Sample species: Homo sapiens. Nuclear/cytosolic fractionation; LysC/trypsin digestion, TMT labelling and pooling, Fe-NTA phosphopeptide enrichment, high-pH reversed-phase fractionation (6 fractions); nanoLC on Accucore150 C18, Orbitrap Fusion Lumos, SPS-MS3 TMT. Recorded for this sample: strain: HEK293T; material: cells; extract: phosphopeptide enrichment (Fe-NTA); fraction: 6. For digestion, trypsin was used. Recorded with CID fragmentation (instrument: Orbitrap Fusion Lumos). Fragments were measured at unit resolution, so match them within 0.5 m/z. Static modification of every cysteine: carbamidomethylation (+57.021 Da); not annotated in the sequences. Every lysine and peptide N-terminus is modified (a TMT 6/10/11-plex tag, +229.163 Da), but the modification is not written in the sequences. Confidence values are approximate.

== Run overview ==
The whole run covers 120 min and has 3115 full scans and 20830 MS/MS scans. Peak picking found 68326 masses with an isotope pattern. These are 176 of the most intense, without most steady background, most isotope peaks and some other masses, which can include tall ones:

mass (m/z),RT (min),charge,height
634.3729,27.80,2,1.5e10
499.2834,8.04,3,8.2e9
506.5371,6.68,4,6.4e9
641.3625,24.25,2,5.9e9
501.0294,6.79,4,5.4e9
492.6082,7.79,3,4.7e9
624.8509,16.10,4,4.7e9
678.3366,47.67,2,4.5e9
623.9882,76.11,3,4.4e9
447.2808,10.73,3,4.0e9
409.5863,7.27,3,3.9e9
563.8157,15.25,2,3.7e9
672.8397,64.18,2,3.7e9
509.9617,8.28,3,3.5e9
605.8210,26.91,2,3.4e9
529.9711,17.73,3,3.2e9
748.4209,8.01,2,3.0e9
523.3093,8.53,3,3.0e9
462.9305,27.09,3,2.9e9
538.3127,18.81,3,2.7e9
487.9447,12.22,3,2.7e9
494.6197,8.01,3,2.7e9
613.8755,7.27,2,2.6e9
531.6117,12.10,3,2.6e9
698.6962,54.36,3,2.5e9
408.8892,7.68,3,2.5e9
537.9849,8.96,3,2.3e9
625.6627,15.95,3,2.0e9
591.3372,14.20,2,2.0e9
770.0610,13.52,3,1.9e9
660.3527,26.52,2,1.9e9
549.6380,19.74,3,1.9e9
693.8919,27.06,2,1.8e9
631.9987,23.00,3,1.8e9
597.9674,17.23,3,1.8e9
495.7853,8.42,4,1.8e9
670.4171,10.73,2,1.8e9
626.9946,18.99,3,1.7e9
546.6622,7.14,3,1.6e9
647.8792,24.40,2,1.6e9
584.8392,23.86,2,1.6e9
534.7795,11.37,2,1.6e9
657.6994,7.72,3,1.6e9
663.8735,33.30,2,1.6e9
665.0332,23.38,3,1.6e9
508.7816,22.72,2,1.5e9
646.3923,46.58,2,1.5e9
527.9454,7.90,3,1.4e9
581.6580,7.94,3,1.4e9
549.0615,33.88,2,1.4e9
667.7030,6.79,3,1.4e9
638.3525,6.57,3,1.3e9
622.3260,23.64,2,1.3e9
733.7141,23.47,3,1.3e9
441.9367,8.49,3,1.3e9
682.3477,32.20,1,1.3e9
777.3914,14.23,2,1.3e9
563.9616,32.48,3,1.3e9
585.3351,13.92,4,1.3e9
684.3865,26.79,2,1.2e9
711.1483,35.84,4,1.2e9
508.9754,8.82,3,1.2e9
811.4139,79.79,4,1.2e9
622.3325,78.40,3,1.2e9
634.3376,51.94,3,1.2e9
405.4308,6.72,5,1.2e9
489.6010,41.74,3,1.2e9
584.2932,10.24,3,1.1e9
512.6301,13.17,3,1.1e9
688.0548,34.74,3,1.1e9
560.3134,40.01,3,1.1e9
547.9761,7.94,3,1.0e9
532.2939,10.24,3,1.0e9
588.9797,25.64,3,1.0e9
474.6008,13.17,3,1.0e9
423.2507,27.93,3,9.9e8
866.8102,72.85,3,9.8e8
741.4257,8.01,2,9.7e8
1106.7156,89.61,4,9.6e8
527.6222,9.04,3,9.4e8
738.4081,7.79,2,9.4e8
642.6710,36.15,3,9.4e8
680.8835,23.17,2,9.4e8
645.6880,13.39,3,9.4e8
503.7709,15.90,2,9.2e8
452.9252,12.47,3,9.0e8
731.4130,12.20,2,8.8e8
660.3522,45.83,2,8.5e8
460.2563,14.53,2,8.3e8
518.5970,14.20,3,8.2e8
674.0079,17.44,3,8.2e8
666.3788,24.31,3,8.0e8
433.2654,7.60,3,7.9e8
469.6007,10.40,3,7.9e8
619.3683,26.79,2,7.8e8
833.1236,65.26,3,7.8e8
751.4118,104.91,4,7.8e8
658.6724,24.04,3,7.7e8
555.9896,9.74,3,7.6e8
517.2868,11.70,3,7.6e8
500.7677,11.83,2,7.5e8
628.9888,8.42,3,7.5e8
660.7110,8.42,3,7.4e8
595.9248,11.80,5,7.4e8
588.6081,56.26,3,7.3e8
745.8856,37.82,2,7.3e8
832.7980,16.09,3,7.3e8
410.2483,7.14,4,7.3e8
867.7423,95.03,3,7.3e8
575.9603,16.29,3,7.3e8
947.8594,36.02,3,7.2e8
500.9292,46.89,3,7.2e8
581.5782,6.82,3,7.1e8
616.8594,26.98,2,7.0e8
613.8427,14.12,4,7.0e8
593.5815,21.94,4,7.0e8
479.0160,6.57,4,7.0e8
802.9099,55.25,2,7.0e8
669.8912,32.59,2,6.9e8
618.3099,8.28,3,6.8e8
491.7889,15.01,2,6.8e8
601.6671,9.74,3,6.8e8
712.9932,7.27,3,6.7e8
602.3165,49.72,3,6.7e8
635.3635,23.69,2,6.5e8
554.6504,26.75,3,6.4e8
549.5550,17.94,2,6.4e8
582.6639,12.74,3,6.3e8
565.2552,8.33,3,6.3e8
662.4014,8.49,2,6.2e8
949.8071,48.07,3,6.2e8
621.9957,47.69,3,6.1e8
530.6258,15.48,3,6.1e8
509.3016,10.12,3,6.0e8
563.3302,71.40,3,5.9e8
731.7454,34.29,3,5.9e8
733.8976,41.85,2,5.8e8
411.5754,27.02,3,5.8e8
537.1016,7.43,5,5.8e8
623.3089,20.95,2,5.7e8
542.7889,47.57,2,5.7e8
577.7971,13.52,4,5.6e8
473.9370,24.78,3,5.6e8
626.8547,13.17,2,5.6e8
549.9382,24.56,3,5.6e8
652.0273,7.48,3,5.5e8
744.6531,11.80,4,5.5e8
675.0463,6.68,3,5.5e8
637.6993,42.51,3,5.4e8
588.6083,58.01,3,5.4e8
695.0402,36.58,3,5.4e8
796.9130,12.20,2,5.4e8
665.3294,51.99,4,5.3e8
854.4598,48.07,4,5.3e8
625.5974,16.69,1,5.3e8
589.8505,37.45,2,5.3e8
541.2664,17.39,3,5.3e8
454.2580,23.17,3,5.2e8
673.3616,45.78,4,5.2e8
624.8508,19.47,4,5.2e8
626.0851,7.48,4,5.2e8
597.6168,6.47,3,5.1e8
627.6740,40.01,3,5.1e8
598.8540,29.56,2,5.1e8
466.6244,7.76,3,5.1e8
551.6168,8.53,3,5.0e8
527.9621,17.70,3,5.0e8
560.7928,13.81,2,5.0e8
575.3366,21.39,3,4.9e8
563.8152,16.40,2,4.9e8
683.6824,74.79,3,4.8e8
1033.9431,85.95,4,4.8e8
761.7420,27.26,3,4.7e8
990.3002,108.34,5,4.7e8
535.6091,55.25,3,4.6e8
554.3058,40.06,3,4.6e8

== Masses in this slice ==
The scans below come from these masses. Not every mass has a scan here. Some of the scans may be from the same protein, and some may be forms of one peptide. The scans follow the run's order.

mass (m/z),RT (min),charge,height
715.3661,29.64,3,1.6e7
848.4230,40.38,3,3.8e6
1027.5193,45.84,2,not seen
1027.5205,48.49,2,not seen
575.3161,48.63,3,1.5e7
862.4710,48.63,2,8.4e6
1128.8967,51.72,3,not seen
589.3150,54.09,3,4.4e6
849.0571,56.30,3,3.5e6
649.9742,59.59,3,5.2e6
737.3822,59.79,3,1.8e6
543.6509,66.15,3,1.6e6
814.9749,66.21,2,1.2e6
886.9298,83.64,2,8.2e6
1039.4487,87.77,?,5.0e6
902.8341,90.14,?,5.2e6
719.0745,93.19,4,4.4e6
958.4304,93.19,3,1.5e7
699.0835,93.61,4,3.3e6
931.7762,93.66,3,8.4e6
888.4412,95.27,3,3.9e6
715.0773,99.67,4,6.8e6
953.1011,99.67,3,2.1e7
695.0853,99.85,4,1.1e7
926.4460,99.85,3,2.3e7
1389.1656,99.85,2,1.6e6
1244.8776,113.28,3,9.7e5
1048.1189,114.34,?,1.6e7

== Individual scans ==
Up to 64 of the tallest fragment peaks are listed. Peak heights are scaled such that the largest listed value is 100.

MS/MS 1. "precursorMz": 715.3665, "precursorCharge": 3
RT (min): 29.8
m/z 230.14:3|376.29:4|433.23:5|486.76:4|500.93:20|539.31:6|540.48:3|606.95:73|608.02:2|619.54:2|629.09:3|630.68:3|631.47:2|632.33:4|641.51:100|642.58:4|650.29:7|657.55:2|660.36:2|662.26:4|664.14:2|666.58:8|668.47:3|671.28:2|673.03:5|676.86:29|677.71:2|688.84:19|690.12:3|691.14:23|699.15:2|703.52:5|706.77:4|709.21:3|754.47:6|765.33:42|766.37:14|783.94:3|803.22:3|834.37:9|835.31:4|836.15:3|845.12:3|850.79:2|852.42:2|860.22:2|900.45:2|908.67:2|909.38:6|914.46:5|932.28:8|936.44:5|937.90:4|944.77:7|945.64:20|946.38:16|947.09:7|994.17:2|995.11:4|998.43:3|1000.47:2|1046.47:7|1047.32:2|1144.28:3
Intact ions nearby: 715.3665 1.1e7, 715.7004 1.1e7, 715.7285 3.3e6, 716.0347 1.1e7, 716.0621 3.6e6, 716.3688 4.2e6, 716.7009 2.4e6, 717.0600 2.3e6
Peaks accounted for: 376.29 y1 +K, 539.31 y2 +Y, 765.33 y4 +PE, 932.28 y5 +S(ph), 1144.28 y7 +PD, 1000.47 b4, 500.93 b4^2, 606.95 b6^2 +PD, 650.29 y3-H2O, 834.37 y5-H3PO4, 1046.47 y7-H3PO4, 783.94 y9-H3PO4^2, 641.51 b7-H3PO4^2, 754.47 b9-H3PO4^2, 766.37 y4 M+1, 835.31 y5-H3PO4 M+1
Leading candidate: SYYKPDS(ph)PEYK
ID confidence: 0.99
From: Protein polybromo-1 (PBRM1, Q86U86)

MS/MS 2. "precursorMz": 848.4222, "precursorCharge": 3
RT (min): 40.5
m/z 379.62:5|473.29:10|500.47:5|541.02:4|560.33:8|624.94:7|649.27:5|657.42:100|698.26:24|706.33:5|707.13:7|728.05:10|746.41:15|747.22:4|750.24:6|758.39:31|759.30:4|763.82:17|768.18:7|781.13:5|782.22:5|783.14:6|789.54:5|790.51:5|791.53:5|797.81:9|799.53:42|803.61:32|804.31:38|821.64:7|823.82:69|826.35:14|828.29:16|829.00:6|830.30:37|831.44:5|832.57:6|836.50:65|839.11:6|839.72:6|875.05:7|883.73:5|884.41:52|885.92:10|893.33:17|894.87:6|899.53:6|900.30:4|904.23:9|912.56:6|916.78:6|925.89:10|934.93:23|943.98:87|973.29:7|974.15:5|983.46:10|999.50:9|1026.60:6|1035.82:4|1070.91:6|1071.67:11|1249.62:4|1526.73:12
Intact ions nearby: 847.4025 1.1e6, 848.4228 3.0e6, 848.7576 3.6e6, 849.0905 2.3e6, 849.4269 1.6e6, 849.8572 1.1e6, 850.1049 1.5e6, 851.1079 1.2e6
Peaks accounted for: 473.29 y2 +PK, 657.42 y4 +PS, 758.39 y5 +T, 899.53 y16^2, 746.41 b5, 1526.73 b13, 763.82 b13^2, 893.33 b16^2 +STA, 943.98 b17^2 +T, 912.56 y7-H2O, 999.50 y8-H2O, 728.05 y13-H2O^2, 698.26 b12-H2O^2, 884.41 b16-H2O^2, 894.87 b17-H3PO4^2, 934.93 b17-H2O^2, 560.33 y3 or b3, 983.46 b18-H2O^2 or y18-H2O^2, 747.22 b5 M+1, 759.30 y5 M+1
Leading candidate: TDNSVASS(ph)PSSAISTATPSPK
ID confidence: 0.60
Also possible: TDNS(ph)VASSPSSAISTATPSPK (prob. 0.15); TDNSVAS(ph)SPSSAISTATPSPK (prob. 0.10); TDNSVASSPSS(ph)AISTATPSPK (prob. 0.05)
The doubt is over which residue is modified.
From: Lysine-specific demethylase 6A (KDM6A, O15550)

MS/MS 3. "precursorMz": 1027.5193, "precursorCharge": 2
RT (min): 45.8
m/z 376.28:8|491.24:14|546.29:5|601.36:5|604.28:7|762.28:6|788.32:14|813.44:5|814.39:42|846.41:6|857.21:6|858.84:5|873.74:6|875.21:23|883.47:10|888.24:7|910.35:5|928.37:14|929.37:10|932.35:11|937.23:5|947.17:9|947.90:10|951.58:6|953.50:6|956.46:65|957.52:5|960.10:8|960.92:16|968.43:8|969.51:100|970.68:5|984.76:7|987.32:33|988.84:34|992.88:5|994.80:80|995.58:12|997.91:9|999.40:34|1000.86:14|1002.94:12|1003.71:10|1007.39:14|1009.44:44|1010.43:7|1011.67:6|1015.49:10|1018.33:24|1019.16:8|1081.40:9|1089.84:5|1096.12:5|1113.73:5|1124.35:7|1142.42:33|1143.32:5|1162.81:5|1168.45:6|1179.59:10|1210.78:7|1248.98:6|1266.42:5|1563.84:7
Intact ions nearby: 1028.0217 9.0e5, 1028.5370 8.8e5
Peaks accounted for: 376.28 y1 +K, 604.28 y3 +NN, 814.39 y5 +PL, 1179.59 y8 +PTS(ph), 1266.42 y9 +S, 1563.84 y12 +PSL, 491.24 b2 +TC, 788.32 b5 +PSL, 875.21 b6 +S, 883.47 y6-H3PO4, 1081.40 y8-H3PO4, 1168.45 y9-H3PO4, 813.44 y13-H3PO4^2, 857.21 b6-H2O, 1142.42 b9-H3PO4, 1018.33 precursor-H2O^2, 1143.32 b9-H3PO4 M+1
Leading candidate: TCPSLSPTS(ph)PLNNK
ID confidence: 0.90
Also possible: TCPSLSPT(ph)SPLNNK (prob. 0.10)
The doubt is over which residue is modified.
From: E3 SUMO-protein ligase PIAS1 (PIAS1, O75925)

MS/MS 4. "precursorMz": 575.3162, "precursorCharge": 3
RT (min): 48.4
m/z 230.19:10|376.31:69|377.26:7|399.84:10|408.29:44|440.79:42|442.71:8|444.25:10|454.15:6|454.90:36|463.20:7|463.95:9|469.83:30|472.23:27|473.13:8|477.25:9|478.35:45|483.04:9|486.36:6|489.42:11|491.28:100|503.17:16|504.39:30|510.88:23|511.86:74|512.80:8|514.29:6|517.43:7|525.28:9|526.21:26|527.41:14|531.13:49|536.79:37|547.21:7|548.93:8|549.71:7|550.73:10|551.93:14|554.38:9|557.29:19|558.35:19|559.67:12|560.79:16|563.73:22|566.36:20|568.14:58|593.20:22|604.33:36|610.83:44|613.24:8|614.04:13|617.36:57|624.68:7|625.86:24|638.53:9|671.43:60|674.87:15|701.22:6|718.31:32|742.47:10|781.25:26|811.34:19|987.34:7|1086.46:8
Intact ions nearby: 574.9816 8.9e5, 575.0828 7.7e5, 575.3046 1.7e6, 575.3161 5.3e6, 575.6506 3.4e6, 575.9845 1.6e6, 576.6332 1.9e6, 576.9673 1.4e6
Peaks accounted for: 376.31 y1 +K, 491.28 y2 +D, 604.33 y3 +L, 718.31 y4 +N, 408.29 y5^2 +P, 444.25 b2 +IT, 671.43 b4 +VQ, 742.47 b5 +A, 560.79 b8^2 +S(ph)PN, 617.36 b9^2 +L, 674.87 b10^2 +D, 442.71 y6-H3PO4^2, 478.35 y7-H3PO4^2, 525.28 b3-H2O, 454.90 b7-H3PO4^2, 511.86 b8-H3PO4^2, 551.93 b8-H2O^2, 625.86 b10-H3PO4^2, 377.26 y1 M+1
Leading candidate: ITVQAS(ph)PNLDK
ID confidence: 0.99
From: Mitogen-activated protein kinase kinase kinase 21 (MAP3K21, Q5TCX8)

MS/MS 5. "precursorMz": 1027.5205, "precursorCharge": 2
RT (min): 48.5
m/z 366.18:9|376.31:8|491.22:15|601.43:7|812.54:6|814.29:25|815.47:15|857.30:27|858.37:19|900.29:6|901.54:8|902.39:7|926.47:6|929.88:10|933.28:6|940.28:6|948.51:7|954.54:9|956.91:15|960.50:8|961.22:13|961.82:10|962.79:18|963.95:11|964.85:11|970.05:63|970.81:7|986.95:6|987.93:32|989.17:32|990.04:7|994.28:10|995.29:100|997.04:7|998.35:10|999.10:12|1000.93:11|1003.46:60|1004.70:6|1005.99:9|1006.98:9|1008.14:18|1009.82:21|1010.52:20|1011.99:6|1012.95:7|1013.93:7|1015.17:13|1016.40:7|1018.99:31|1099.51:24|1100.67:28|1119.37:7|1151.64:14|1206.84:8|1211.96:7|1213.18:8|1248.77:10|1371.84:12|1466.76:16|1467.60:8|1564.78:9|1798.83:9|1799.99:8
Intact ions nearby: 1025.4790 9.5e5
The same precursor as scan 3, but 3 min later. A modification may sit on another residue here, which would move the fragments between the two sites. Shared peaks include scan 3's b2, y1 and y5.
Peaks accounted for: 376.31 y1 +K, 814.29 y5, 901.54 y6 +S, 1099.51 y8 +PT, 491.22 b2 +TC, 1564.78 b12, 857.30 b6-H3PO4, 954.54 b7-H3PO4, 1466.76 y11 or b12-H3PO4, 815.47 y5 M+1
Leading candidate: TCPSLS(ph)PTSPLNNK
ID confidence: 0.75
Also possible: TCPS(ph)LSPTSPLNNK (prob. 0.10)
The doubt is over which residue is modified.
From: E3 SUMO-protein ligase PIAS1 (PIAS1, O75925)

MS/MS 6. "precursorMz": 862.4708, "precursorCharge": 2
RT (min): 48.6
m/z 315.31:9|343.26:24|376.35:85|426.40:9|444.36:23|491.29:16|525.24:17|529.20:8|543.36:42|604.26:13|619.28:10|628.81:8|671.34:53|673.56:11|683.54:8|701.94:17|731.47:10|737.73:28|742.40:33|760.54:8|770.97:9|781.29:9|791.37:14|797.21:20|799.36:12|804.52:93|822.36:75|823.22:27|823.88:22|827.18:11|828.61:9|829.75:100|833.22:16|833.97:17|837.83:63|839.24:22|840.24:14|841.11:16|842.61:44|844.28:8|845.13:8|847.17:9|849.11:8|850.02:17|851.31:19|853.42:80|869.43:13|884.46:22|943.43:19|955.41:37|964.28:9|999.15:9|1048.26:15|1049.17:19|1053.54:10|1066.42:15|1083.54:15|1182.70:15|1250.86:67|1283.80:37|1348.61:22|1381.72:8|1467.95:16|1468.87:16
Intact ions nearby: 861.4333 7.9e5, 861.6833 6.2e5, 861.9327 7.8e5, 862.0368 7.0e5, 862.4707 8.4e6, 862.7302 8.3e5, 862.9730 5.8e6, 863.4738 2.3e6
The same neutral mass as scan 4, in a different charge state and at about the same time. Shared peaks include scan 4's b2, b4, b5, y1, y2 and y3.
Peaks accounted for: 376.35 y1 +K, 491.29 y2 +D, 604.26 y3 +L, 1053.54 y7, 1381.72 y10 +TVQ, 343.26 b1 +I, 444.36 b2 +T, 543.36 b3 +V, 671.34 b4 +Q, 742.40 b5 +A, 1348.61 b10, 884.46 y6-H3PO4, 955.41 y7-H3PO4, 1083.54 y8-H3PO4, 1182.70 y9-H3PO4, 1283.80 y10-H3PO4, 426.40 b2-H2O, 525.24 b3-H2O, 1250.86 b10-H3PO4, 315.31 a1, 853.42 precursor-H2O^2
Leading candidate: ITVQAS(ph)PNLDK
ID confidence: 0.99
From: Mitogen-activated protein kinase kinase kinase 21 (MAP3K21, Q5TCX8)

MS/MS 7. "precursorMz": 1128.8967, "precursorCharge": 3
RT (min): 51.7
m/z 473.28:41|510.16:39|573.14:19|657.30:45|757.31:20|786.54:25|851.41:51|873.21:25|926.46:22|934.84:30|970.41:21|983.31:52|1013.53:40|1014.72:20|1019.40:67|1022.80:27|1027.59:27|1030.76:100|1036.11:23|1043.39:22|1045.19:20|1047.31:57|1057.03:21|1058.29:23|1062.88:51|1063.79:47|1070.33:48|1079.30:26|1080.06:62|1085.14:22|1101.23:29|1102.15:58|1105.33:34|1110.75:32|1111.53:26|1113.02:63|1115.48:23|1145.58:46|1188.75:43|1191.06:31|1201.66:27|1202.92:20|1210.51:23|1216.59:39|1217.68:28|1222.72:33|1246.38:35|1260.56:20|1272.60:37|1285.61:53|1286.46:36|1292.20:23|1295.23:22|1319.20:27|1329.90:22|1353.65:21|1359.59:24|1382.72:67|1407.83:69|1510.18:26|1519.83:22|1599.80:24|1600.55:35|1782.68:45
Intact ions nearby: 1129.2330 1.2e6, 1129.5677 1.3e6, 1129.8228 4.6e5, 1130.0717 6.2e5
Peaks accounted for: 473.28 y2 +PK, 851.41 y6, 657.30 y18^3, 1013.53 y19^2 +G, 1057.03 y20^2 +S, 573.14 b3 +VDE, 873.21 b7, 1201.66 b11, 1272.60 b12 +A, 1036.11 b21^2, 1145.58 y10-H3PO4, 1216.59 y11-H3PO4, 1519.83 y31-H2O^2, 970.41 b20-H2O^2, 1407.83 b30-H3PO4^2, 1019.40 y8 or y31^3, 1359.59 b13 or b28^2, 1217.68 y11-H3PO4 M+1
Leading candidate: VDEGAGDSAAVASGGAQTLALAGS(ph)PAPSGHPK
ID confidence: 0.75
Also possible: VDEGAGDSAAVASGGAQT(ph)LALAGSPAPSGHPK (prob. 0.10); VDEGAGDSAAVAS(ph)GGAQTLALAGSPAPSGHPK (prob. 0.05)
The doubt is over which residue is modified.
From: Opioid growth factor receptor (OGFR, Q9NZT2)

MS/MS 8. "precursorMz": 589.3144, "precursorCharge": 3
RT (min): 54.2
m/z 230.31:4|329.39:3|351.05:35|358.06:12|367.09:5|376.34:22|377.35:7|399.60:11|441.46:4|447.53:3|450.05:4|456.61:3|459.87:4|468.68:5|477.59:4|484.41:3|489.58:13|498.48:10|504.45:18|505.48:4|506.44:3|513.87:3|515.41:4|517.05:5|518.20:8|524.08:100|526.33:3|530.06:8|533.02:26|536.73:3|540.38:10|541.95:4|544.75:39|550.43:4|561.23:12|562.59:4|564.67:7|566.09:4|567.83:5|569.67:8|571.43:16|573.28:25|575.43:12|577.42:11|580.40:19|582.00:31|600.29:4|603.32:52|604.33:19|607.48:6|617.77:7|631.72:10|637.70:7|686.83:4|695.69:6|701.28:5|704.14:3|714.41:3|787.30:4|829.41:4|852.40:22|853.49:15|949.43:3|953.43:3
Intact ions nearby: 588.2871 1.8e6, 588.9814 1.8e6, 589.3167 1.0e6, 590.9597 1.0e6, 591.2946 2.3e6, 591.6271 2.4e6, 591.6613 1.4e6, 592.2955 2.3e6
Peaks accounted for: 376.34 y1 +K, 504.45 y2 +Q, 714.41 y4 +PL, 358.06 y4^2, 441.46 y5^2 +S(ph), 582.00 y8^2 +PPS, 704.14 y10^2 +PF, 603.32 b3 +EPF, 351.05 b4^2 +P, 399.60 b5^2 +P, 631.72 b9^2, 484.41 y7-H3PO4^2, 533.02 y8-H3PO4^2, 377.35 y1 M+1, 505.48 y2 M+1, 604.33 b3 M+1
Leading candidate: EPFPPSS(ph)PLQK picked at isotope +1
ID confidence: 0.80
Also possible: EPFPPS(ph)SPLQK picked at isotope +1 (prob. 0.20)
The doubt is over which residue is modified.
From: Triple functional domain protein (TRIO, O75962)

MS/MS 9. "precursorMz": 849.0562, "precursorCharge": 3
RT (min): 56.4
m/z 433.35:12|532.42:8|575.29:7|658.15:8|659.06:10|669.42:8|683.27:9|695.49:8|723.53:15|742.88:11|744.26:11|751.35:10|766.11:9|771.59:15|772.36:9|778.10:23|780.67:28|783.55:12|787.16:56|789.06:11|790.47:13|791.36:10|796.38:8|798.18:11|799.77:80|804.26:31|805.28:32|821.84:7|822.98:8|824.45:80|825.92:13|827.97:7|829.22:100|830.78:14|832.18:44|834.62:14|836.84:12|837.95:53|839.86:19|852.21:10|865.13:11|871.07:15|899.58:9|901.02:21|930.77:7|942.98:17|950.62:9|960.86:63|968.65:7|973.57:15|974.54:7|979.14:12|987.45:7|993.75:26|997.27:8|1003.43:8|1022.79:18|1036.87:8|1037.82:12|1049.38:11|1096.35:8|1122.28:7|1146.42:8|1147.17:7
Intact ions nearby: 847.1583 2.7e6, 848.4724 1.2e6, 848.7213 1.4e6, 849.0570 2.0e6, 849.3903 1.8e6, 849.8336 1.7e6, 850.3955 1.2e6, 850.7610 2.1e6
Peaks accounted for: none made
Leading candidate: no confident match

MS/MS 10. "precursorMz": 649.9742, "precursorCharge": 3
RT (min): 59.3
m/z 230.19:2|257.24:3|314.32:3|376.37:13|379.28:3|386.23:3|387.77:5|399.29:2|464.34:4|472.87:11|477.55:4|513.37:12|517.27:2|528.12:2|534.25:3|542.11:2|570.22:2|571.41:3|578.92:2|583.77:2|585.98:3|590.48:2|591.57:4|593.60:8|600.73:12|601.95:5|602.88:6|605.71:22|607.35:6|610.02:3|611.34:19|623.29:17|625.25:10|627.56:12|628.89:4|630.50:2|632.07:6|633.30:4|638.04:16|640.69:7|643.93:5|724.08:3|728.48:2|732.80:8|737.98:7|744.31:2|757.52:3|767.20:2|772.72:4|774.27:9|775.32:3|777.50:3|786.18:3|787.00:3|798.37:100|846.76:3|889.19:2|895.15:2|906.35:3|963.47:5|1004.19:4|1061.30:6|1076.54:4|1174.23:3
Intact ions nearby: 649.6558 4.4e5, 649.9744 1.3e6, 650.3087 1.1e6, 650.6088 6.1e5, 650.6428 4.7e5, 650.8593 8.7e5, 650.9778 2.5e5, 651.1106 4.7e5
Peaks accounted for: 376.37 y1 +K, 513.37 y2 +H, 627.56 y3 +N, 774.27 y4 +F, 472.87 y6^2 +GI, 602.88 y8^2 +ME, 732.80 y10^2 +ME, 744.31 b4, 1061.30 b7 +MEG, 787.00 b11^2, 386.23 b2-H3PO4, 517.27 b3-H3PO4, 906.35 b6-H3PO4, 963.47 b7-H3PO4, 1076.54 b8-H3PO4, 737.98 b11-H3PO4^2, 775.32 y4 M+1
Leading candidate: SS(ph)MEMEGIFNHK
ID confidence: 0.85
Also possible: S(ph)SMEMEGIFNHK (prob. 0.15)
The doubt is over which residue is modified.
From: Triple functional domain protein (TRIO, O75962)

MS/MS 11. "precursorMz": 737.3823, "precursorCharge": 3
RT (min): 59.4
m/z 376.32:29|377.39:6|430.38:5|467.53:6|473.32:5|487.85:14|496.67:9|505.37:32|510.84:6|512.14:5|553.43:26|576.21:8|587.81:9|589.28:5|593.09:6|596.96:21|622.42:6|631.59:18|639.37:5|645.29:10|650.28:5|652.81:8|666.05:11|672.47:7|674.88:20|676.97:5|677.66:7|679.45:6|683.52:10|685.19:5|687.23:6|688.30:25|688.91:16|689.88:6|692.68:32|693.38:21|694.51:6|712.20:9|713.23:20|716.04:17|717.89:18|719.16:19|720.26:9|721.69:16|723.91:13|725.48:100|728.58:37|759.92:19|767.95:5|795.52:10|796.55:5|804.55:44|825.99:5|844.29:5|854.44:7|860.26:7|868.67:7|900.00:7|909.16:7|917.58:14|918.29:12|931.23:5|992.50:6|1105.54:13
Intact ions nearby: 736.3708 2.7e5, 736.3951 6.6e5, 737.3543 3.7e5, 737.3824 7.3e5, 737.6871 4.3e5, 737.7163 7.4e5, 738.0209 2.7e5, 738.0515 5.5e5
Peaks accounted for: 376.32 y1 +K, 505.37 y2 +E, 576.21 y3 +A, 688.91 y11^2, 430.38 b2 +TV, 992.50 b7, 596.96 b9^2 +LS, 723.91 b11^2 +SS(ph), 918.29 b15^2, 631.59 b10-H2O^2, 674.88 b11-H3PO4^2, 725.48 b12-H3PO4^2, 804.55 b14-H3PO4^2, 553.43 y8^2 or b8^2, 645.29 y10^2 or y4-H2O, 1105.54 y8 or b8, 377.39 y1 M+1
Leading candidate: TVYLQSALSSS(ph)TSAEK
ID confidence: 0.30
Also possible: TVYLQSALSSSTS(ph)AEK (prob. 0.20); TVYLQSALSS(ph)STSAEK (prob. 0.20); TVYLQSALS(ph)SSTSAEK (prob. 0.15)
The doubt is over which residue is modified.
From: Etoposide-induced protein 2.4 homolog (EI24, O14681)

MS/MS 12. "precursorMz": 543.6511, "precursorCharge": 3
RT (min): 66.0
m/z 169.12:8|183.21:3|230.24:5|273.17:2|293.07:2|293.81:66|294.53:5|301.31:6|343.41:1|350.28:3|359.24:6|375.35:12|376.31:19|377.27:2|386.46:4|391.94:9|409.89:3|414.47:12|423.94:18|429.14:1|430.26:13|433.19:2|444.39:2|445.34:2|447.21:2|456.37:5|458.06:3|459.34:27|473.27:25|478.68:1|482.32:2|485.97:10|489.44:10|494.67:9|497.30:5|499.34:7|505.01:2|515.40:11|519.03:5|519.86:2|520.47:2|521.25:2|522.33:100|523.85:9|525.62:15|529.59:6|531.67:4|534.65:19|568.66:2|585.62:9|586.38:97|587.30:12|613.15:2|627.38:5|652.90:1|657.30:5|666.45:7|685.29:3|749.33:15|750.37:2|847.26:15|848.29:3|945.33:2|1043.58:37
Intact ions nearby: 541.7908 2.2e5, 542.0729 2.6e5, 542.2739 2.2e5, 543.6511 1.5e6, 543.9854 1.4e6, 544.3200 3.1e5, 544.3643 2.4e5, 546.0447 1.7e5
Peaks accounted for: 376.31 y1 +K, 489.44 y2 +L, 586.38 y3 +P, 293.81 y3^2, 391.94 y5^2 +PV, 482.32 y6^2 +T(ph), 456.37 b2 +EP, 666.45 b4 +PL, 847.26 b5 +T(ph), 1043.58 b7 +PV, 522.33 b7^2, 749.33 b5-H3PO4, 375.35 b5-H3PO4^2, 423.94 b6-H3PO4^2, 377.27 y1 M+1, 750.37 b5-H3PO4 M+1, 848.29 b5 M+1
Leading candidate: EPPLT(ph)PVPLK
ID confidence: 0.99
From: DNA polymerase alpha catalytic subunit (POLA1, P09884)

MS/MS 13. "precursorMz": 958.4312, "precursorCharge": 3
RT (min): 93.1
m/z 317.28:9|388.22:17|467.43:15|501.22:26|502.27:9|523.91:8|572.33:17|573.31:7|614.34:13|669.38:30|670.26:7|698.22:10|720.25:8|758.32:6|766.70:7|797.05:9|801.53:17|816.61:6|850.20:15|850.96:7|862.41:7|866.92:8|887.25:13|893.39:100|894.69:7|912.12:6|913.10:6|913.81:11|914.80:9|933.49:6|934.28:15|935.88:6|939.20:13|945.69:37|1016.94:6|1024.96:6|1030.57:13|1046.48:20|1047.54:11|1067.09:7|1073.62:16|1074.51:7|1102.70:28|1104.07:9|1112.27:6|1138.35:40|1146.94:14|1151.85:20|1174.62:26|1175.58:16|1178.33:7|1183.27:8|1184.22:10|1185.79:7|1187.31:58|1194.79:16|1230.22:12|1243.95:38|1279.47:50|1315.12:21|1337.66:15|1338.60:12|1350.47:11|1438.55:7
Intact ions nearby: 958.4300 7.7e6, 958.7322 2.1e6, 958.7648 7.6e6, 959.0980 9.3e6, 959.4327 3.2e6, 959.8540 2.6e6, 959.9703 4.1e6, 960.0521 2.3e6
Peaks accounted for: 388.22 y4, 572.33 y6 +AL, 758.32 y8 +DA, 887.25 y9 +E, 850.20 y15^2, 614.34 b4, 862.41 b6 +TM(ox), 933.49 b7 +A, 467.43 b7^2, 1046.48 b8 +L, 523.91 b8^2, 1174.62 b9 +Q, 1337.66 b10 +Y, 669.38 b10^2, 1151.85 b18^2, 1243.95 b20^2 +AL, 1279.47 b21^2 +A, 1350.47 b23^2 +AA, 1438.55 y14-H3PO4, 720.25 y14-H3PO4^2, 801.53 y15-H3PO4^2, 797.05 b13-H3PO4^2, 1067.09 b17-H3PO4^2, 1102.70 b18-H3PO4^2, 1194.79 b20-H3PO4^2, 1230.22 b21-H3PO4^2, 501.22 y5 or b3, 1138.35 b19-H3PO4^2 or y21-H3PO4^2, 1187.31 y21^2 or b19^2, 573.31 y6 M+1, 1047.54 b8 M+1, 1175.58 b9 M+1, 1338.60 b10 M+1
Leading candidate: LSAITM(ox)ALQYGS(ph)ES(ph)EEDAALAAAR
ID confidence: 0.99
From: Protein polybromo-1 (PBRM1, Q86U86)

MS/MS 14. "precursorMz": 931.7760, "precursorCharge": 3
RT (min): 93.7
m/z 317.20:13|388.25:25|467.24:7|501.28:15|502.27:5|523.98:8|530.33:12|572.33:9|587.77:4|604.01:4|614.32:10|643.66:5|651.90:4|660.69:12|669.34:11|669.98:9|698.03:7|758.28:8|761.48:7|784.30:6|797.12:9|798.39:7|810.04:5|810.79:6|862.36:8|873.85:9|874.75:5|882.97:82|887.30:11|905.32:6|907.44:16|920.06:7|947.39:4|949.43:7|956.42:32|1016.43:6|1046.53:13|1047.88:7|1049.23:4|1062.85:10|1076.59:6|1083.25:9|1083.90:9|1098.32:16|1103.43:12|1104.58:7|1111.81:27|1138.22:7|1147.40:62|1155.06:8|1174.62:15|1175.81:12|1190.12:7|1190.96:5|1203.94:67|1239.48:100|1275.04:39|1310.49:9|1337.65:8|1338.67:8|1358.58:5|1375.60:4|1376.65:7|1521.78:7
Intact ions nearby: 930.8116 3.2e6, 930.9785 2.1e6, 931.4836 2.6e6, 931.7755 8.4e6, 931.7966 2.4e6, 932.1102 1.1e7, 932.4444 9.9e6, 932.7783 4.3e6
Against scan 13, the neutral mass is about 79.97 Da lighter. Recurring here: that scan's b8^2, b9, b10, b10^2, y4, y6, y8 and y9. Moved by the same mass, divided by the ion's charge: scan 13's b18^2 to 1111.81, b20^2 to 1203.94, b21^2 to 1239.48, b23^2 to 1310.49.
Peaks accounted for: 317.20 y3 +AAR, 388.25 y4 +A, 572.33 y6 +AL, 758.28 y8 +DA, 887.30 y9 +E, 1016.43 y10 +E, 1103.43 y11 +S, 810.79 y15^2, 614.32 b4, 862.36 b6 +TM(ox), 1046.53 b8 +AL, 523.98 b8^2, 1174.62 b9 +Q, 1337.65 b10 +Y, 669.34 b10^2, 1111.81 b18^2, 1203.94 b20^2 +AL, 1239.48 b21^2 +A, 1275.04 b22^2 +A, 1310.49 b23^2 +A, 1358.58 y14-H3PO4, 1521.78 y15-H3PO4, 761.48 y15-H3PO4^2, 1376.65 b11-H2O, 797.12 b13-H3PO4^2, 1062.85 b18-H3PO4^2, 1155.06 b20-H3PO4^2, 1190.12 b21-H3PO4^2, 501.28 y5 or b3, 1098.32 b19-H3PO4^2 or y21-H3PO4^2, 1147.40 y21^2 or b19^2, 1104.58 y11 M+1, 1175.81 b9 M+1, 1338.67 b10 M+1
Leading candidate: LSAITM(ox)ALQYGS(ph)ESEEDAALAAAR
ID confidence: 0.90
Also possible: LSAITM(ox)ALQYGSES(ph)EEDAALAAAR (prob. 0.05)
The doubt is over which residue is modified.
From: Protein polybromo-1 (PBRM1, Q86U86)

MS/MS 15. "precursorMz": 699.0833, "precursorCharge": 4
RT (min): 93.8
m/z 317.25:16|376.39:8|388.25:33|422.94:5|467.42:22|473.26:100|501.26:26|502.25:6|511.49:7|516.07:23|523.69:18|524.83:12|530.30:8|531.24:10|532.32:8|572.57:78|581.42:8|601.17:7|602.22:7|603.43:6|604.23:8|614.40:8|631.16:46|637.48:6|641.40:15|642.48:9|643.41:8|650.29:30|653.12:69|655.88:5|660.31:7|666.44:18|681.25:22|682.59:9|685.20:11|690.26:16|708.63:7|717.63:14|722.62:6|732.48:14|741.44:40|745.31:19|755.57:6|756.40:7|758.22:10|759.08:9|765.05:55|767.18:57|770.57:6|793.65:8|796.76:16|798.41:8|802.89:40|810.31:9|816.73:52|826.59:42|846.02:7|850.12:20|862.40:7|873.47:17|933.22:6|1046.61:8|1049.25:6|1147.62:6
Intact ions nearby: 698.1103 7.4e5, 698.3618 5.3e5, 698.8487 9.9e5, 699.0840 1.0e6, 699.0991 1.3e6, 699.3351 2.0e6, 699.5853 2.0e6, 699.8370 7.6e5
Same neutral mass as scan 14, in a different charge state and at about the same time. The peaks in common include scan 14's b4, b6, b8, y3, y4, y6, y8 and y15^2.
Peaks accounted for: 317.25 y3 +AAR, 388.25 y4 +A, 572.57 y6 +AL, 758.22 y8 +DA, 810.31 y15^2, 614.40 b4, 862.40 b6 +TM(ox), 1046.61 b8 +AL, 846.02 b13^2, 732.48 b12-H3PO4^2, 473.26 a3, 501.26 y5 or b3
Leading candidate: LSAITM(ox)ALQYGS(ph)ESEEDAALAAAR
ID confidence: 0.60
Also possible: LSAITM(ox)ALQYGSES(ph)EEDAALAAAR (prob. 0.15); LSAITM(ox)ALQY(ph)GSESEEDAALAAAR (prob. 0.15)
The doubt is over which residue is modified.
From: Protein polybromo-1 (PBRM1, Q86U86)

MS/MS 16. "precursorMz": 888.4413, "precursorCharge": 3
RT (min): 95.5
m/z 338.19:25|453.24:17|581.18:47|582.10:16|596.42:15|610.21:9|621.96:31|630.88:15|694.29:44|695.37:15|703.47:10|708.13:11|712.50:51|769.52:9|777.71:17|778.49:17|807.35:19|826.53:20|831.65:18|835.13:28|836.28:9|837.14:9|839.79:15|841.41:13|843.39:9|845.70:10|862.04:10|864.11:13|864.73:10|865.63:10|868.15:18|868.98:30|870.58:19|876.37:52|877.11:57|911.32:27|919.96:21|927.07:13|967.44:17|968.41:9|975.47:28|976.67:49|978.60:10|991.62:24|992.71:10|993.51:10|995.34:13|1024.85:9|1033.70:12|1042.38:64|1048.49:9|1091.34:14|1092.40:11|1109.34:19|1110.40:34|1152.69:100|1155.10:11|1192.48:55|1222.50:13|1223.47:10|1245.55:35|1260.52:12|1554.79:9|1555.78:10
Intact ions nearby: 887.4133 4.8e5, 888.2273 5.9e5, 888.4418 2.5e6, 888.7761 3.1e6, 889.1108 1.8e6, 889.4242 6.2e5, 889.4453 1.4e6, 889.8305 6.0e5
Peaks accounted for: 338.19 y2 +YR, 453.24 y3 +D, 581.18 y4 +Q, 694.29 y5 +I, 807.35 y6 +L, 995.34 y8 +TS, 1222.50 y10 +IN, 978.60 y17^2, 876.37 b6, 975.47 b7 +V, 596.42 b9^2 +DT, 1554.79 b12 +SYI, 835.13 b13^2 +N, 1042.38 b17^2, 1245.55 b20^2 +QDY, 1260.52 b10-H2O, 630.88 b10-H2O^2, 712.50 b11-H2O^2, 919.96 b15-H2O^2, 976.67 b16-H2O^2, 993.51 b17-H3PO4^2, 582.10 y4 M+1, 695.37 y5 M+1, 1223.47 y10 M+1
Leading candidate: T(ph)PSLPAVDTSYINTSLIQDYR
ID confidence: 0.60
Also possible: TPS(ph)LPAVDTSYINTSLIQDYR (prob. 0.35)
The doubt is over which residue is modified.
From: E3 SUMO-protein ligase PIAS1 (PIAS1, O75925)

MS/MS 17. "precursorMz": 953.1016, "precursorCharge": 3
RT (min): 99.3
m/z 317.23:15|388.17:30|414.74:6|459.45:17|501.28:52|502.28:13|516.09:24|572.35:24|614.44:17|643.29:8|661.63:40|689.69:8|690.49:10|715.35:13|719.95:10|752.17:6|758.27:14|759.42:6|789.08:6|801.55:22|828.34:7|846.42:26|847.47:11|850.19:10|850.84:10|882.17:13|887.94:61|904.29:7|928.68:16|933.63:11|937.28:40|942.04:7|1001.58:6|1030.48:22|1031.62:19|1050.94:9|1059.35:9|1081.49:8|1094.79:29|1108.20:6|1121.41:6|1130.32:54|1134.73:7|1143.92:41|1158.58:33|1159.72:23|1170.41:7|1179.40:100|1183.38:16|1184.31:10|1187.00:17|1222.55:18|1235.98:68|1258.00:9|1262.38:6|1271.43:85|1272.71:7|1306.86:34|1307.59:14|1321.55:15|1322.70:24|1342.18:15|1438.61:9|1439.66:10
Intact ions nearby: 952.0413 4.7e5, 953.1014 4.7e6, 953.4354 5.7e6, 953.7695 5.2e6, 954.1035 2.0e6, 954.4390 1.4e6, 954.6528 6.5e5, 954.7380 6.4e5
Against scan 13, the neutral mass is about 15.99 Da lighter. Shared peaks include that scan's b4, y4, y6, y8 and y15^2. Moved by the same mass, divided by the ion's charge: scan 13's b6 to 846.42, b7^2 to 459.45, b8 to 1030.48, b9 to 1158.58, b10^2 to 661.63.
Peaks accounted for: 317.23 y3 +AAR, 388.17 y4 +A, 572.35 y6 +AL, 643.29 y7 +A, 758.27 y8 +D, 1183.38 y11 +S(ph)EE, 850.19 y15^2, 614.44 b4, 715.35 b5 +T, 846.42 b6 +M, 459.45 b7^2 +A, 1030.48 b8 +L, 1158.58 b9 +Q, 661.63 b10^2 +Y, 1050.94 b16^2, 1108.20 b17^2 +D, 1143.92 b18^2 +A, 1235.98 b20^2 +AL, 1271.43 b21^2 +A, 1306.86 b22^2 +A, 1342.18 b23^2 +A, 1438.61 y14-H3PO4, 719.95 y14-H3PO4^2, 801.55 y15-H3PO4^2, 789.08 b13-H3PO4^2, 937.28 b15-H3PO4^2, 1001.58 b16-H3PO4^2, 1094.79 b18-H3PO4^2, 1187.00 b20-H3PO4^2, 1222.55 b21-H3PO4^2, 501.28 y5 or b3, 1130.32 b19-H3PO4^2 or y21-H3PO4^2, 1179.40 y21^2 or b19^2, 1258.00 y23^2 or b22-H3PO4^2, 759.42 y8 M+1, 847.47 b6 M+1, 1159.72 b9 M+1, 1184.31 y11 M+1
Leading candidate: LSAITMALQYGS(ph)ES(ph)EEDAALAAAR
ID confidence: 0.98
From: Protein polybromo-1 (PBRM1, Q86U86)

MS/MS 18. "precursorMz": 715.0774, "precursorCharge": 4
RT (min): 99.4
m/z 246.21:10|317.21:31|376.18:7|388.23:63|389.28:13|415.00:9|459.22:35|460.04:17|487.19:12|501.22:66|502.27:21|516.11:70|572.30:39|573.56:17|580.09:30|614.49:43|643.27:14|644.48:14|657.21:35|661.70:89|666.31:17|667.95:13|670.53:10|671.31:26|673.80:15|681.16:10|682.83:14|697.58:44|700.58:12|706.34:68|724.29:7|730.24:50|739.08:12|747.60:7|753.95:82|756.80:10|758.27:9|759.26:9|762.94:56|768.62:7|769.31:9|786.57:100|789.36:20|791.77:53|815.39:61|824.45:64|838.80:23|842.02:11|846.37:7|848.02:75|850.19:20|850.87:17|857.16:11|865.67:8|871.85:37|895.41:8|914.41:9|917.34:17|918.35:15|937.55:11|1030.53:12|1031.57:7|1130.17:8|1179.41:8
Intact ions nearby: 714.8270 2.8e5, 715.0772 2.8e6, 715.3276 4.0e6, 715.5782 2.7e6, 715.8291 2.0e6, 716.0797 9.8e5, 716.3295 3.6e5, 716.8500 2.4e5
Same neutral mass as scan 17, in a different charge state and at about the same time. Recurring here: that scan's b6, b8, y3, y4, y6, y7, y8 and y15^2.
Peaks accounted for: 246.21 y2 +AR, 317.21 y3 +A, 388.23 y4 +A, 572.30 y6 +AL, 643.27 y7 +A, 758.27 y8 +D, 657.21 y12^2, 768.62 y14^2 +GS(ph), 850.19 y15^2 +Y, 914.41 y16^2 +Q, 614.49 b4, 846.37 b6 +TM, 917.34 b7 +A, 1030.53 b8 +L, 724.29 b12-H3PO4^2, 789.36 b13-H3PO4^2, 501.22 y5 or b3, 1130.17 b19-H3PO4^2 or y21-H3PO4^2, 1179.41 y21^2 or b19^2, 389.28 y4 M+1, 1031.57 b8 M+1
Leading candidate: LSAITMALQYGS(ph)ES(ph)EEDAALAAAR
ID confidence: 0.85
Also possible: LSAITMALQY(ph)GSES(ph)EEDAALAAAR (prob. 0.05); LSAITMALQY(ph)GS(ph)ESEEDAALAAAR (prob. 0.05)
The doubt is over which residue is modified.
From: Protein polybromo-1 (PBRM1, Q86U86)

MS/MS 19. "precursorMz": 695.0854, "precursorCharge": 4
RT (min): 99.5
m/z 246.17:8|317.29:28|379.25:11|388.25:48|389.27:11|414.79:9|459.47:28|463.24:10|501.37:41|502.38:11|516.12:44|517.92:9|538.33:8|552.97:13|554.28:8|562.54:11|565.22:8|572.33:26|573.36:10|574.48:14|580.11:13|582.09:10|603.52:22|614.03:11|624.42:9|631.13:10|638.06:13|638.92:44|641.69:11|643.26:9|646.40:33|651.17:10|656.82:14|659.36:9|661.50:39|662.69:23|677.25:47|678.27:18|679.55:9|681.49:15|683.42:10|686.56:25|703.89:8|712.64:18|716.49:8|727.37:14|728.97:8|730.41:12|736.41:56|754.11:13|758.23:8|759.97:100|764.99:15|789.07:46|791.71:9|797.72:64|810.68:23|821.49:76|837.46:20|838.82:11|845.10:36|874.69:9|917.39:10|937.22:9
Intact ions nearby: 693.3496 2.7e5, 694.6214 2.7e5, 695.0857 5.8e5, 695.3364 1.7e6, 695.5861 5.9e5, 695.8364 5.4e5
Relative to scan 18, the neutral mass is about 79.97 Da lighter. Recurring here: that scan's y2, y3, y4, y6 and y12^2. Shifted by that mass, divided by the ion's charge: scan 18's y14^2 to 728.97, y16^2 to 874.69.
Peaks accounted for: 246.17 y2 +AR, 317.29 y3 +A, 388.25 y4 +A, 572.33 y6 +AL, 656.82 y12^2, 728.97 y14^2 +GS, 874.69 y16^2 +QY, 789.07 b13-H2O^2, 501.37 y5 or b3, 389.27 y4 M+1, 573.36 y6 M+1
Leading candidate: LSAITMALQYGSES(ph)EEDAALAAAR
ID confidence: 0.60
Also possible: LSAITMALQYGS(ph)ESEEDAALAAAR (prob. 0.30)
The doubt is over which residue is modified.
From: Protein polybromo-1 (PBRM1, Q86U86)

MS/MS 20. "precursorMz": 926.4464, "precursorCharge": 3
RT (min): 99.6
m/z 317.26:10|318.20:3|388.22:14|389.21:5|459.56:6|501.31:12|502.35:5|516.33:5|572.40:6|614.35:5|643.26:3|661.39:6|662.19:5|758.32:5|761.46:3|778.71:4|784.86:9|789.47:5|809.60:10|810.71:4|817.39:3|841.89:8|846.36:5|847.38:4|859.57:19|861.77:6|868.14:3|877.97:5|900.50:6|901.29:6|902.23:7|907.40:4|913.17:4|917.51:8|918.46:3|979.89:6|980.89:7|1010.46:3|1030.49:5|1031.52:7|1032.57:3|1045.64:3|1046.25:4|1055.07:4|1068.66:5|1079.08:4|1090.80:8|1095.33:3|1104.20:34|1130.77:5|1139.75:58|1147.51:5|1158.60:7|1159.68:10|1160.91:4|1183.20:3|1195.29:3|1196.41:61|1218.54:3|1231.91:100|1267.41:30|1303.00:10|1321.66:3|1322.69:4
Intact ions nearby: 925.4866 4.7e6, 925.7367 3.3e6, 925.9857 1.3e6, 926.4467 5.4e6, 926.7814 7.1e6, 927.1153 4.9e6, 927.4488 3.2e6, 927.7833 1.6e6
Relative to scan 18, the neutral mass is about 79.96 Da lighter. Shared peaks include scan 18's b4, b7, y3, y4, y6 and y8.
Peaks accounted for: 317.26 y3 +AAR, 388.22 y4 +A, 572.40 y6 +AL, 758.32 y8 +DA, 614.35 b4, 917.51 b7 +TMA, 1158.60 b9 +LQ, 1321.66 b10 +Y, 1010.46 b16^2, 761.46 y15-H3PO4^2, 501.31 y5 or b3, 389.21 y4 M+1, 918.46 b7 M+1
Leading candidate: LSAITMALQYGSES(ph)EEDAALAAAR
ID confidence: 0.60
Also possible: LSAITMALQYGS(ph)ESEEDAALAAAR (prob. 0.25)
The doubt is over which residue is modified.
From: Protein polybromo-1 (PBRM1, Q86U86)

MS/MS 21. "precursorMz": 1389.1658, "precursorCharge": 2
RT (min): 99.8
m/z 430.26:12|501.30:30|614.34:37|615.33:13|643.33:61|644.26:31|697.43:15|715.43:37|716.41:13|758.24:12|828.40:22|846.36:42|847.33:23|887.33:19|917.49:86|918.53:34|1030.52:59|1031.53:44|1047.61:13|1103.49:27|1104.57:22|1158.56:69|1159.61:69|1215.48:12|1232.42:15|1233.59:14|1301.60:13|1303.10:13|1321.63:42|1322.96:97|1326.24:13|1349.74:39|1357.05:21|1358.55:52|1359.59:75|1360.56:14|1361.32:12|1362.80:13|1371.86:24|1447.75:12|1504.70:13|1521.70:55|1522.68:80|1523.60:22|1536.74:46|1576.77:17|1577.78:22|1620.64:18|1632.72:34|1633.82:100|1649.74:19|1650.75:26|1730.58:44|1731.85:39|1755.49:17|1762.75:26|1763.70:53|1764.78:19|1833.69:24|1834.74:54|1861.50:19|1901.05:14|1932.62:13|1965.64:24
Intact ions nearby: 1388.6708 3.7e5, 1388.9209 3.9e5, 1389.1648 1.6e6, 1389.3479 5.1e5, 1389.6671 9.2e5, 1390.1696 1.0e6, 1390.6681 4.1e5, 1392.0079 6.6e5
Relative to scan 18, the neutral mass is about 79.96 Da lighter. Shared peaks include scan 18's b4, b6, b7, b8, y7 and y8.
Peaks accounted for: 643.33 y7, 758.24 y8 +D, 887.33 y9 +E, 1103.49 y11 +SE, 1232.42 y12 +E, 430.26 b2 +LS, 614.34 b4 +AI, 715.43 b5 +T, 846.36 b6 +M, 917.49 b7 +A, 1030.52 b8 +L, 1158.56 b9 +Q, 1321.63 b10 +Y, 1215.48 y12-NH3, 1301.60 y13-H3PO4, 1358.55 y14-H3PO4, 1521.70 y15-H3PO4, 1649.74 y16-H3PO4, 1730.58 y16-NH3, 1762.75 y17-H3PO4, 1833.69 y18-H3PO4, 697.43 b5-H2O, 828.40 b6-H2O, 1447.75 b12-H3PO4, 1576.77 b13-H3PO4, 501.30 y5 or b3, 615.33 b4 M+1, 644.26 y7 M+1, 716.41 b5 M+1, 847.33 b6 M+1, 918.53 b7 M+1, 1031.53 b8 M+1, 1104.57 y11 M+1, 1233.59 y12 M+1
Leading candidate: LSAITMALQYGS(ph)ESEEDAALAAAR
ID confidence: 0.75
Also possible: LSAITMALQYGSES(ph)EEDAALAAAR (prob. 0.20)
The doubt is over which residue is modified.
From: Protein polybromo-1 (PBRM1, Q86U86)

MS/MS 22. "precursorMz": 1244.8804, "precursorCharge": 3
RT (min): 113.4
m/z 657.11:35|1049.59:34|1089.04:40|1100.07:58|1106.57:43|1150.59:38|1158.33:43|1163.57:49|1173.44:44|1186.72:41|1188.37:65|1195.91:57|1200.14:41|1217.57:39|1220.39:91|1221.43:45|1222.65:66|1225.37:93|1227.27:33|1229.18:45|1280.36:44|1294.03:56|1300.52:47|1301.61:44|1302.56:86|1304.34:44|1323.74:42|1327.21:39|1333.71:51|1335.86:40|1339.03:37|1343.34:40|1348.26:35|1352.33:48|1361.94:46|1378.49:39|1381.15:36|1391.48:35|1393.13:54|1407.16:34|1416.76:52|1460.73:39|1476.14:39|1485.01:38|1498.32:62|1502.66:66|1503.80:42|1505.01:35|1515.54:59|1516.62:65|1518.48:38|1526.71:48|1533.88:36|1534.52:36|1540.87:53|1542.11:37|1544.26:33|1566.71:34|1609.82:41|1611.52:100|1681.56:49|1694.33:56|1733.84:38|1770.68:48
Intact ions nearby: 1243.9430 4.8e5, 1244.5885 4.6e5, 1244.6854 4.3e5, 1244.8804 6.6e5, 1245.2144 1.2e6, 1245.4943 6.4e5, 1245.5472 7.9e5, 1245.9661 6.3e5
Peaks accounted for: 1502.66 y12, 1049.59 y17^2, 1100.07 y18^2 +T, 1200.14 y20^2 +SI, 1300.52 y22^2 +AE, 1106.57 b8-H3PO4 or b17-H2O^2, 1503.80 y12 M+1
Leading candidate: YEEGES(ph)EAESITSFM(ox)DVSNPFYQLYDTVR picked at isotope +1
ID confidence: 0.50
Also possible: YEEGESEAES(ph)ITSFM(ox)DVSNPFYQLYDTVR picked at isotope +1 (prob. 0.05)
The doubt is over which residue is modified.
From: Protein polybromo-1 (PBRM1, Q86U86), if the peptide is right

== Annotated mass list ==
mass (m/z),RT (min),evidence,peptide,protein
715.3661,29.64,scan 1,SYYKPDS(ph)PEYK,PBRM1
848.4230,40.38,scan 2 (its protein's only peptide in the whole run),TDNSVASS(ph)PSSAISTATPSPK (site uncertain),KDM6A (rests on one peptide)
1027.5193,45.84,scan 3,TCPSLSPTS(ph)PLNNK (site uncertain),PIAS1
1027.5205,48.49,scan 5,TCPSLS(ph)PTSPLNNK (site uncertain),PIAS1
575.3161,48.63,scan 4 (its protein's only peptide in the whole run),ITVQAS(ph)PNLDK,MAP3K21 (rests on one peptide)
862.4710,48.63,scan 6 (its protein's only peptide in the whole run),ITVQAS(ph)PNLDK,MAP3K21 (rests on one peptide)
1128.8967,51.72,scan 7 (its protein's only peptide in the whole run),VDEGAGDSAAVASGGAQTLALAGS(ph)PAPSGHPK (site uncertain),OGFR (rests on one peptide)
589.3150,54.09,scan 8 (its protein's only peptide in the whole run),EPFPPSS(ph)PLQK picked at isotope +1 (site uncertain),TRIO (rests on one peptide)
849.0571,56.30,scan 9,unlabelled,-
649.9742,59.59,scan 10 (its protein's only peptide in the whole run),SS(ph)MEMEGIFNHK (site uncertain),TRIO (rests on one peptide)
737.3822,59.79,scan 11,TVYLQSALSSS(ph)TSAEK (site uncertain),EI24
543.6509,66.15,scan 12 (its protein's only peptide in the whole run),EPPLT(ph)PVPLK,POLA1 (rests on one peptide)
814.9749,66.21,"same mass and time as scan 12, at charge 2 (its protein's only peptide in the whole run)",EPPLT(ph)PVPLK,POLA1 (rests on one peptide)
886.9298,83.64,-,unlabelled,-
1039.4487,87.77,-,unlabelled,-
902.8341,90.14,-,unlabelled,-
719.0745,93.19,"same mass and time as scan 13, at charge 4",LSAITM(ox)ALQYGS(ph)ES(ph)EEDAALAAAR,PBRM1
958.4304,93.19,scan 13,LSAITM(ox)ALQYGS(ph)ES(ph)EEDAALAAAR,PBRM1
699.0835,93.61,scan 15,LSAITM(ox)ALQYGS(ph)ESEEDAALAAAR (site uncertain),PBRM1
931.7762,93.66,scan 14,LSAITM(ox)ALQYGS(ph)ESEEDAALAAAR (site uncertain),PBRM1
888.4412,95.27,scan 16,T(ph)PSLPAVDTSYINTSLIQDYR (site uncertain),PIAS1
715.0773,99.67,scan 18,LSAITMALQYGS(ph)ES(ph)EEDAALAAAR (site uncertain),PBRM1
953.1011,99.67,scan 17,LSAITMALQYGS(ph)ES(ph)EEDAALAAAR,PBRM1
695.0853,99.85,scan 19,LSAITMALQYGSES(ph)EEDAALAAAR (site uncertain),PBRM1
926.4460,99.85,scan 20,LSAITMALQYGSES(ph)EEDAALAAAR (site uncertain),PBRM1
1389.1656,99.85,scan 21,LSAITMALQYGS(ph)ESEEDAALAAAR (site uncertain),PBRM1
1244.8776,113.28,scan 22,YEEGES(ph)EAESITSFM(ox)DVSNPFYQLYDTVR picked at isotope +1 (only a guess),"PBRM1, if the peptide is right"
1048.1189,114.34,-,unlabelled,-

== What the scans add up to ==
- Scans 1, 13, 14, 15, 17, 18, 19, 20 and 21: 2 peptides of Protein polybromo-1 (PBRM1, Q86U86). These scans cover residues 125-135 and 342-365 of its 1689 residues. Scan 22 may belong here too.
- Scans 3, 5 and 16: 2 peptides of E3 SUMO-protein ligase PIAS1 (PIAS1, O75925). These scans cover residues 480-493 and 508-528 of its 651 residues.
- Scans 8 and 10: 2 peptides of Triple functional domain protein (TRIO, O75962). These scans cover residues 1723-1734 and 2471-2481 of its 3097 residues.